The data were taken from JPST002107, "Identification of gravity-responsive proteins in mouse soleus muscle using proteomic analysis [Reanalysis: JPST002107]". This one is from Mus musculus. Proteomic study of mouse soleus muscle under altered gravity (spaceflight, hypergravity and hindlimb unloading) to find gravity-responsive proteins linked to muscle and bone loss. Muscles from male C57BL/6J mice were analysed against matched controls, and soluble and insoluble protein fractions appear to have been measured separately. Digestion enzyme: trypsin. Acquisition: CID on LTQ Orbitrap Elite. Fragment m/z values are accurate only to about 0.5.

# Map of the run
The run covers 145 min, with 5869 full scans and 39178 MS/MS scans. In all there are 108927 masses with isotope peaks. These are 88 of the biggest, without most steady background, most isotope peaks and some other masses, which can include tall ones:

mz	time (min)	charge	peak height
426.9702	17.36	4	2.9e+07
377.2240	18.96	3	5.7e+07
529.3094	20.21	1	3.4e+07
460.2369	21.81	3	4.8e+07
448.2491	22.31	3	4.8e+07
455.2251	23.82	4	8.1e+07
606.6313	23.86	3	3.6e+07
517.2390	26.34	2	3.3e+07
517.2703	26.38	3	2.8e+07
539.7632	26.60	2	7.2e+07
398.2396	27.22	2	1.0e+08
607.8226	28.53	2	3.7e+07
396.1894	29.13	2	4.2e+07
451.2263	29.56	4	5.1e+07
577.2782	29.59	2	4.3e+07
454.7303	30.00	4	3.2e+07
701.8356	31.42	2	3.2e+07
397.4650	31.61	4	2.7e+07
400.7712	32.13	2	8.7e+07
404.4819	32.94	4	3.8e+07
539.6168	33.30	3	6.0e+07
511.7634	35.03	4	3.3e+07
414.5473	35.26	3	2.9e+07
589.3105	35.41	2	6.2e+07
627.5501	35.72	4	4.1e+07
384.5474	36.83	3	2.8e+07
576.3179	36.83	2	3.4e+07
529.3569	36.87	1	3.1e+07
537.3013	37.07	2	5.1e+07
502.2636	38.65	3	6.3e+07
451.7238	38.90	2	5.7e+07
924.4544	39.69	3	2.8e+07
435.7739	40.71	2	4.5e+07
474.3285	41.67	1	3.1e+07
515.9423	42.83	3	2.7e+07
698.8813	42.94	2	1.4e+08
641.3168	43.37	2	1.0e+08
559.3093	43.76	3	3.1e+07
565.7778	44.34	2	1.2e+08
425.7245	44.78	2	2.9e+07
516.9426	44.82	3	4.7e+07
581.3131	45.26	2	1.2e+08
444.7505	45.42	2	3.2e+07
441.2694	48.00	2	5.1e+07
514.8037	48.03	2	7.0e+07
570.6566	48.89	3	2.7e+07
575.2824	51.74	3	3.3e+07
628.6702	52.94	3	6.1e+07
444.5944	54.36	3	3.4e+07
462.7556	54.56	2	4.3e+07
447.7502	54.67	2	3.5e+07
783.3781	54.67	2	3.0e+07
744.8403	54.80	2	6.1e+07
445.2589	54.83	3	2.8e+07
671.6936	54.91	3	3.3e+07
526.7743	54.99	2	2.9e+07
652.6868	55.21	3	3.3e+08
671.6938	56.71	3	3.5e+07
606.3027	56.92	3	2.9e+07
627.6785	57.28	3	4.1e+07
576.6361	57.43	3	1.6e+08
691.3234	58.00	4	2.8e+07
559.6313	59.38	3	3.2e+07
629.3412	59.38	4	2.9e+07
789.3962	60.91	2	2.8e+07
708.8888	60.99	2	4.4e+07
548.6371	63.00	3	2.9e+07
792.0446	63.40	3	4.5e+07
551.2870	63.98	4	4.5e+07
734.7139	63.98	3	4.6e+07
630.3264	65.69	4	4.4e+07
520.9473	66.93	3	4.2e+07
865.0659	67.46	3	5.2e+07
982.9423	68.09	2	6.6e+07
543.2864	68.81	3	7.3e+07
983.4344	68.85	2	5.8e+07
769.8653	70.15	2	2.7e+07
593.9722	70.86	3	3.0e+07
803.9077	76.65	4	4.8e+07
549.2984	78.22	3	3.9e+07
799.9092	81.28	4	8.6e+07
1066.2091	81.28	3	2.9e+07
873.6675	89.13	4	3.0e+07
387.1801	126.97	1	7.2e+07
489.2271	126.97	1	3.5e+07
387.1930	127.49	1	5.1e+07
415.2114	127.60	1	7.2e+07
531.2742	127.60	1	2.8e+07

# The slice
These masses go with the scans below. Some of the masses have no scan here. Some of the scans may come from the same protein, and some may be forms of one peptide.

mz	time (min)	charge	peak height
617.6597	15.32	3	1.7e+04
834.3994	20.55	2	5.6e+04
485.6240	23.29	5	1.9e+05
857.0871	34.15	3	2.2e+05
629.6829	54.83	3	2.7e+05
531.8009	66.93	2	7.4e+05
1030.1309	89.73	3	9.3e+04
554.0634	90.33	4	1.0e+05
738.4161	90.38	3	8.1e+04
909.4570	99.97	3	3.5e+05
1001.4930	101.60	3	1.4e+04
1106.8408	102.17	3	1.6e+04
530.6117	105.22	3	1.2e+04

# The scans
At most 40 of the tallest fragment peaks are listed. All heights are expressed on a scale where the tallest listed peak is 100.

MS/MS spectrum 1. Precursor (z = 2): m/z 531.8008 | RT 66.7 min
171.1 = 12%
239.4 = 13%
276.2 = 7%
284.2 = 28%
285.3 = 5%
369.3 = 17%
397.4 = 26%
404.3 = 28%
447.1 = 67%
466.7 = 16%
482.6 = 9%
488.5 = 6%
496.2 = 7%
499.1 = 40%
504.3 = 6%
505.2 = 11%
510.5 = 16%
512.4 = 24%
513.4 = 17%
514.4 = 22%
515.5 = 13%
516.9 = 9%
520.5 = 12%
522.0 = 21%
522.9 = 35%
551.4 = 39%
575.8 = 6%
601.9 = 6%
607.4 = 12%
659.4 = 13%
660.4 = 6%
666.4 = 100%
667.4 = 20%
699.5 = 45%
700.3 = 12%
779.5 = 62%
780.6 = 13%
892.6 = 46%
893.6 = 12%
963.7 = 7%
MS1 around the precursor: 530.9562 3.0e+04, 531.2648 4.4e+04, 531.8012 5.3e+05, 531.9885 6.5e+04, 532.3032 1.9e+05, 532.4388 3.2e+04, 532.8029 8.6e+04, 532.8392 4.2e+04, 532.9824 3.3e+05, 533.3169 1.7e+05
Assigned peaks: 276.2 -> y2, 404.3 -> y4, 551.4 -> y5, 666.4 -> y6, 779.5 -> y7, 892.6 -> y8, 447.1 -> y8^2+, 963.7 -> y9, 482.6 -> y9^2+, 171.1 -> b2, 284.2 -> b3, 397.4 -> b4, 512.4 -> b5, 659.4 -> b6, 369.3 -> a4, 522.9 -> parent-18^2+, 660.4 -> b6 13C, 667.4 -> y6 13C, 780.6 -> y7 13C, 893.6 -> y8 13C
Sequence: VALLDFGATR
Conf.: 99%

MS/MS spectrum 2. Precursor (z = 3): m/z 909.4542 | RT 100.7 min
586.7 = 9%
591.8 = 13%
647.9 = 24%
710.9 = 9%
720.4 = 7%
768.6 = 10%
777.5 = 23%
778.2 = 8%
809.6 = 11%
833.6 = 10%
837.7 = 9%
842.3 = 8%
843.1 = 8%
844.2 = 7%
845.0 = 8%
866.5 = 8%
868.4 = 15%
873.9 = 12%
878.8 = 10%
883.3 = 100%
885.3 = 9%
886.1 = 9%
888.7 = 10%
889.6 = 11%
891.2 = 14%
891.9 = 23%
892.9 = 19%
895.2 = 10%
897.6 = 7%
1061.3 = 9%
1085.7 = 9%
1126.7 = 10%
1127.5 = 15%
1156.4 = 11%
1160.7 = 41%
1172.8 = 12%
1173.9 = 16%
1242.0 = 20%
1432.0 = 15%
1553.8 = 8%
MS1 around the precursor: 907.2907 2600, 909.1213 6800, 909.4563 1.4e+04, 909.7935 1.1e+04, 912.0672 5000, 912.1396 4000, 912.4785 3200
Assigned peaks: 833.6 -> y7, 1172.8 -> y10, 1432.0 -> y13, 647.9 -> b10^2+, 1553.8 -> b13, 777.5 -> b13^2+, 1242.0 -> b21^2+, 710.9 -> b12-18^2+, 768.6 -> b13-18^2+, 591.8 -> b9^2+ or y5
Sequence: YYRSPWEQAIGSDPELLEALYPK picked at isotope +1
Conf.: 80%
Other candidates: YYRSPWEQ(+0.98)AIGSDPELLEALYPK [5%]

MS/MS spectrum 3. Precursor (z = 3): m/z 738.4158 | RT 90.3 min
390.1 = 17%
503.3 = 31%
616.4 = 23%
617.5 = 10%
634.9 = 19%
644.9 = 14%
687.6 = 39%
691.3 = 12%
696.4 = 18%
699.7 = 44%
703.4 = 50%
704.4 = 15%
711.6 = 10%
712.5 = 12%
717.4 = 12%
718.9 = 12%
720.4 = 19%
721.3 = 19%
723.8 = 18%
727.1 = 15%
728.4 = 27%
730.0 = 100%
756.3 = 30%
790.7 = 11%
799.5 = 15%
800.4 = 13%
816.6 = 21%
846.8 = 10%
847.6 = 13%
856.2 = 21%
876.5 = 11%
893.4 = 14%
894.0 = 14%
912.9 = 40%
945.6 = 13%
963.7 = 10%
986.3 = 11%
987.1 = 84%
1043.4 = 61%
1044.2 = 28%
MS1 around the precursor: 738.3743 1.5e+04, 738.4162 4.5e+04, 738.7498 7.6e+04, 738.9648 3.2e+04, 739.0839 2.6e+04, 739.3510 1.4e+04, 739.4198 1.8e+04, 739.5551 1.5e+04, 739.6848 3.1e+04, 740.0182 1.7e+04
Assigned peaks: 390.1 -> y3, 503.3 -> y4, 616.4 -> y5, 703.4 -> y6, 816.6 -> y7, 945.6 -> y8, 893.4 -> y15^2+, 1043.4 -> y18^2+, 634.9 -> b11^2+, 699.7 -> b12^2+, 856.2 -> b15^2+, 912.9 -> b16^2+, 799.5 -> b14^2+ or y7-17, 617.5 -> y5 13C, 704.4 -> y6 13C
Sequence: KISVPRDVMLEELSLLTNR
Conf.: 99%

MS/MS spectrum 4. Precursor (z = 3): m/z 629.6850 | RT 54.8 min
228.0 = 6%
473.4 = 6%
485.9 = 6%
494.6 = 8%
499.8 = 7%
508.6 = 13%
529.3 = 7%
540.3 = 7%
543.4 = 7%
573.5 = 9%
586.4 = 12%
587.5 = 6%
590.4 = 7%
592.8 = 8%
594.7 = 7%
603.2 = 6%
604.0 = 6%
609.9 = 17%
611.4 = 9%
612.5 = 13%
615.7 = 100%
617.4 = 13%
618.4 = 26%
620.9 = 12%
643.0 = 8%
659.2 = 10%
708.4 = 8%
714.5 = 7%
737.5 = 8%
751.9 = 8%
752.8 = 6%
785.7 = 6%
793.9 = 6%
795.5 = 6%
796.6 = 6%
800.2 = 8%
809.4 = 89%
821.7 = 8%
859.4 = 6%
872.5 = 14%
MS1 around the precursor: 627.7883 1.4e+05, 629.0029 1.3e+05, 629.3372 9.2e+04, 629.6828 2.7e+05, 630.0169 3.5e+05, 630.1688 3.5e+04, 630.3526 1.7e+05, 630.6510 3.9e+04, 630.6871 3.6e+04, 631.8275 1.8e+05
Assigned peaks: 473.4 -> y4, 586.4 -> y5, 714.5 -> y6, 872.5 -> y8, 590.4 -> y11^2+, 659.2 -> y12^2+, 751.9 -> y13^2+, 809.4 -> y14^2+, 708.4 -> b5, 508.6 -> b8^2+, 821.7 -> b14^2+
Sequence: LRN(+0.98)WHHGLSAQILNVK
Conf.: 60%
Other candidates: LR(+0.98)NWHHGLSAQILNVK [30%]

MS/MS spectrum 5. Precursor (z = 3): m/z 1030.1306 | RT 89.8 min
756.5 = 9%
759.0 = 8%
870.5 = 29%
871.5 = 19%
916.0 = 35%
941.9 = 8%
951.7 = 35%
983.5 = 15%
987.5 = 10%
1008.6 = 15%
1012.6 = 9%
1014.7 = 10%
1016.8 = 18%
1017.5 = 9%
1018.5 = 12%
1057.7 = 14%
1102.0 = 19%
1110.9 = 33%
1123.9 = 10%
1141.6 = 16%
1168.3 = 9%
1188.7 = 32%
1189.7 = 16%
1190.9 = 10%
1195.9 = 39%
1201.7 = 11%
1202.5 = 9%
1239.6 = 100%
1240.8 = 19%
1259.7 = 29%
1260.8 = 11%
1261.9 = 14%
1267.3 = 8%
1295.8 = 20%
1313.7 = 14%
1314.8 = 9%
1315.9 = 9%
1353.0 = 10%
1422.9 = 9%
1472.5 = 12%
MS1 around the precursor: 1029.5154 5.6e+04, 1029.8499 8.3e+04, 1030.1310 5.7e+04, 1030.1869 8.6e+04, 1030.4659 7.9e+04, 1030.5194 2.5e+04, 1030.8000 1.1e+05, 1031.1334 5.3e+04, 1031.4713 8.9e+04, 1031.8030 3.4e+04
Assigned peaks: no ion series assigned
Sequence: unidentified

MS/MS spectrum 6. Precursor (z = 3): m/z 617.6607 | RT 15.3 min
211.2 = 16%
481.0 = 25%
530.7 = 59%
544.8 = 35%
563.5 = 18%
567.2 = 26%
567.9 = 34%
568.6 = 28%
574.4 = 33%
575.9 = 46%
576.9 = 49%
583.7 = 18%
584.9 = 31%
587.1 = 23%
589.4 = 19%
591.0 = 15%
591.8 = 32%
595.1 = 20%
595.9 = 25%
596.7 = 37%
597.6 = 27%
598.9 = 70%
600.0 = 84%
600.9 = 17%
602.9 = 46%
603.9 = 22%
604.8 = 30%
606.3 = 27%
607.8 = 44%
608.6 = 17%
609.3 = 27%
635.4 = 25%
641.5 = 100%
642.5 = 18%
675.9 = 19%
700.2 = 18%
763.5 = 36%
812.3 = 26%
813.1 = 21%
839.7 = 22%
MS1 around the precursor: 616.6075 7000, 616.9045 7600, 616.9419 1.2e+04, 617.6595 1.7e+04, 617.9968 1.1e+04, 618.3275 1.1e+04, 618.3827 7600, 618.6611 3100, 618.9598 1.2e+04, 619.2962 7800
Assigned peaks: 635.4 -> y5, 763.5 -> y6, 591.8 -> y9^2+, 812.3 -> y13^2+, 481.0 -> b8^2+, 544.8 -> b9^2+, 609.3 -> b10^2+, 211.2 -> b2-17, 600.0 -> b10-18^2+
Sequence: ARPESKPH(+57.02)KQMLSER
Conf.: 15%
Other candidates: ARPESK(+57.02)PHKQMLSER [10%]; ARPESKPHK(+57.02)QMLSER [5%]

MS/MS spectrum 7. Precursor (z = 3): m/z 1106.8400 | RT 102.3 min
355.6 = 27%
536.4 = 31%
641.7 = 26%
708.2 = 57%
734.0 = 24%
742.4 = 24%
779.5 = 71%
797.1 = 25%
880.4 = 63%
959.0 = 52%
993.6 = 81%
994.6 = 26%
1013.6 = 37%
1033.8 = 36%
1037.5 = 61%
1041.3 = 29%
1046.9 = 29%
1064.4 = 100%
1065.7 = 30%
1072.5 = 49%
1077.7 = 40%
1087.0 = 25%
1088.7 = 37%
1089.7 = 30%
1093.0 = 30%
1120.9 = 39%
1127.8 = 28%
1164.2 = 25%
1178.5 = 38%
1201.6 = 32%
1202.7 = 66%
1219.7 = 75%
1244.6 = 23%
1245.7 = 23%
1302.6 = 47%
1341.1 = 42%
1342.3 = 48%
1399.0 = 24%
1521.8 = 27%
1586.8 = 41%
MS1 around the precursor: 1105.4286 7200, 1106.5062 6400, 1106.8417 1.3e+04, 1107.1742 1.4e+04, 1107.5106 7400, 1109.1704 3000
Assigned peaks: 536.4 -> y4, 708.2 -> y6, 779.5 -> y7, 880.4 -> y8, 993.6 -> y9, 1064.4 -> y10, 1201.6 -> y11, 1302.6 -> y12, 1586.8 -> y15, 1037.5 -> y20^2+, 1521.8 -> y29^2+, 1245.7 -> b11, 1127.8 -> b21^2+, 994.6 -> y9 13C
Sequence: M(+15.99)ETYC(+57.02)N(-17.03)SGSTDTSSVINAVTHALTAATPYTR
Conf.: 35%

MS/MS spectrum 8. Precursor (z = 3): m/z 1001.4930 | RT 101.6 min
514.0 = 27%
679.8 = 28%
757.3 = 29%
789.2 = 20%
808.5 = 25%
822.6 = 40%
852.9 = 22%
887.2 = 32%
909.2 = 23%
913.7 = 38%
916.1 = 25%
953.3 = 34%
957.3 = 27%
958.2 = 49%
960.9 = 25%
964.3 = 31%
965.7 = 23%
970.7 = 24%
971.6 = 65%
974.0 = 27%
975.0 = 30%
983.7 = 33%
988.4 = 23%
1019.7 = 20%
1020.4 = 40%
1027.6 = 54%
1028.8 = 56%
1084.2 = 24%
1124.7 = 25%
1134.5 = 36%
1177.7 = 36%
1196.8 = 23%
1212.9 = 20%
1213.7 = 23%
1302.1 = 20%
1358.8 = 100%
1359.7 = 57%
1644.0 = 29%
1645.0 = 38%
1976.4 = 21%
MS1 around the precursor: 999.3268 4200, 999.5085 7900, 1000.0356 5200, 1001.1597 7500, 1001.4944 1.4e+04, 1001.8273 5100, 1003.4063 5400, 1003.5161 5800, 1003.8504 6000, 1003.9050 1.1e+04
Assigned peaks: 1027.6 -> y9, 1358.8 -> y12, 679.8 -> y12^2+, 913.7 -> y16^2+, 1019.7 -> y18^2+, 1084.2 -> y19^2+, 1212.9 -> y22^2+, 909.2 -> y24^3+, 964.3 -> b8, 1644.0 -> b14, 822.6 -> b14^2+, 988.4 -> b17^2+, 1124.7 -> y20-18^2+, 757.3 -> b13-18^2+ or b13-17^2+, 1359.7 -> y12 13C
Sequence: YLWDASVEPDPEKIPSFPPDLGFPER picked at isotope +1
Conf.: 35%

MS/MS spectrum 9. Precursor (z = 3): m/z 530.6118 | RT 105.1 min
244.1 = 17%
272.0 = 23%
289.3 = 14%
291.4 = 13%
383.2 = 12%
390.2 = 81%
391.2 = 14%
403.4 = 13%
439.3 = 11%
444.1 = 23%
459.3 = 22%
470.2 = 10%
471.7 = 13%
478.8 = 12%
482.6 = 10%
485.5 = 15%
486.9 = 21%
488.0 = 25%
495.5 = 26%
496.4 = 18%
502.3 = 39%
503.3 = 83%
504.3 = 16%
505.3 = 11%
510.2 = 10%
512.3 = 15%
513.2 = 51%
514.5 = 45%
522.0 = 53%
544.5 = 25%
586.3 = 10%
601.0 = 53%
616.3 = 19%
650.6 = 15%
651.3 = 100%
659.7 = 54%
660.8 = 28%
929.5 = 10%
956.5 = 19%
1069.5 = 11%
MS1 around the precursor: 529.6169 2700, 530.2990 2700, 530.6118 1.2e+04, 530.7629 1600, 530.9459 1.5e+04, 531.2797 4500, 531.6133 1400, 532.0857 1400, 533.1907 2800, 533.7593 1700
Assigned peaks: 289.3 -> y2, 390.2 -> y3, 503.3 -> y4, 616.3 -> y5, 659.7 -> y11^2+, 272.0 -> b2, 444.1 -> b7^2+, 488.0 -> b8^2+, 544.5 -> b9^2+, 601.0 -> b10^2+, 651.3 -> b11^2+, 478.8 -> b8-18^2+, 1069.5 -> b9-18, 244.1 -> a2, 391.2 -> y3 13C, 504.3 -> y4 13C
Sequence: (+57.02)-DVMLEELSLLTNR
Conf.: 25%
Other candidates: D(+57.02)VMLEELSLLTNR [25%]; DVMLEE(+57.02)LSLLTNR [5%]; DVMLE(+57.02)ELSLLTNR [5%]

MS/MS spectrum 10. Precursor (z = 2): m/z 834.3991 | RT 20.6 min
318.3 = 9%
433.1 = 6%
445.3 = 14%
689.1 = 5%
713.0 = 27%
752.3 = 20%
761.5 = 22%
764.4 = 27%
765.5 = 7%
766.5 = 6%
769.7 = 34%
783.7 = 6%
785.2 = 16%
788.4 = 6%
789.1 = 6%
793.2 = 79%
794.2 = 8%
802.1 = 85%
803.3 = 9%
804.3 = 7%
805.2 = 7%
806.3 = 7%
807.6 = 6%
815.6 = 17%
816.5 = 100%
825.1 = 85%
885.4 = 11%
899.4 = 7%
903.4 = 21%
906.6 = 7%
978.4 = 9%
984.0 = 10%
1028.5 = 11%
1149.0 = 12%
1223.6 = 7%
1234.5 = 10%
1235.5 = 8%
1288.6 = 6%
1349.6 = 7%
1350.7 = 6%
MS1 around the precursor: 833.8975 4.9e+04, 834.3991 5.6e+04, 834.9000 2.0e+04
Assigned peaks: 445.3 -> y4, 764.4 -> y7, 978.4 -> y9, 713.0 -> y13^2+, 769.7 -> y14^2+, 689.1 -> b6, 788.4 -> b7, 903.4 -> b8, 885.4 -> b8-18, 825.1 -> parent-18^2+, 765.5 -> y7 13C
Sequence: EIHGHDVDGM(+15.99)DLGKK picked at isotope +1
Conf.: 90%

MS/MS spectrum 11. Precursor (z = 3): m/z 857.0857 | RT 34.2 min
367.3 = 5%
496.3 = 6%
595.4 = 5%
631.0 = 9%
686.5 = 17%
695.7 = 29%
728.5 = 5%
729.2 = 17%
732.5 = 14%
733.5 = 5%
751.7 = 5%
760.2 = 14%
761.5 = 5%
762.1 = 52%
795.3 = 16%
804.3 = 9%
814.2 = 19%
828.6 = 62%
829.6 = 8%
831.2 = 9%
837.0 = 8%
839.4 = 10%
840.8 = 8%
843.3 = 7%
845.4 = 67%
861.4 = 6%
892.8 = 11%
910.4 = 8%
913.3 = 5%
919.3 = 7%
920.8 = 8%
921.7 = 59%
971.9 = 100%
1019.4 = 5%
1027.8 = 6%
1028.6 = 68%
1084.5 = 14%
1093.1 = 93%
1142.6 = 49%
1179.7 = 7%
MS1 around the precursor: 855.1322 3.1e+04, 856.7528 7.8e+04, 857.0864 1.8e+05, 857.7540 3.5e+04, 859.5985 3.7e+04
Assigned peaks: 595.4 -> y5, 861.4 -> y7, 695.7 -> y11^2+, 760.2 -> y12^2+, 828.6 -> y13^2+, 892.8 -> y14^2+, 921.7 -> y15^2+, 971.9 -> y16^2+, 1028.6 -> y17^2+, 1093.1 -> y18^2+, 729.2 -> y18^3+, 1142.6 -> y19^2+, 762.1 -> y19^3+, 795.3 -> y20^3+, 814.2 -> y21^3+, 728.5 -> b7, 1179.7 -> b11, 919.3 -> b16^2+, 843.3 -> y7-18, 496.3 -> b5-18, 910.4 -> b16-18^2+, 732.5 -> y6 or b19^3+, 1084.5 -> y18-17^2+ or y18-18^2+
Sequence: EGVVEITGKHEERQ(+0.98)DEHGYISR
Conf.: 55%
Other candidates: EGVVEITGKHEER(+0.98)QDEHGYISR [25%]

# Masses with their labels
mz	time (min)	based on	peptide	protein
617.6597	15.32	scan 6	ARPESKPH(+57.02)KQMLSER (only a guess)	Coq8a, if the peptide is right
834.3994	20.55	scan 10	EIHGHDVDGM(+15.99)DLGKK picked at isotope +1	Myoz2
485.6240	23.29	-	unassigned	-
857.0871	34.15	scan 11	EGVVEITGKHEERQ(+0.98)DEHGYISR (uncertain)	Hspb1, if the peptide is right
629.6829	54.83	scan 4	LRN(+0.98)WHHGLSAQILNVK (site uncertain)	Ldb3
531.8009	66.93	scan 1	VALLDFGATR	Coq8a
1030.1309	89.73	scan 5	unassigned	-
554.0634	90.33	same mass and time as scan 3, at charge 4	KISVPRDVMLEELSLLTNR	Myoz1
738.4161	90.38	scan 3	KISVPRDVMLEELSLLTNR	Myoz1
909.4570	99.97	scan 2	YYRSPWEQAIGSDPELLEALYPK picked at isotope +1 (uncertain)	Myoz2
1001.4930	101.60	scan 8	YLWDASVEPDPEKIPSFPPDLGFPER picked at isotope +1 (only a guess)	Ndufb7, if the peptide is right
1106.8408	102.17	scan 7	M(+15.99)ETYC(+57.02)N(-17.03)SGSTDTSSVINAVTHALTAATPYTR (only a guess)	Bdh1, if the peptide is right
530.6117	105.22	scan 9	(+57.02)-DVMLEELSLLTNR (only a guess)	Myoz1, if the peptide is right

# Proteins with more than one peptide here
- Scans 2 and 10: 2 peptides of Myozenin-2 (Myoz2, Q9JJW5). These scans cover residues 21-35 and 147-169 of its 264 residues.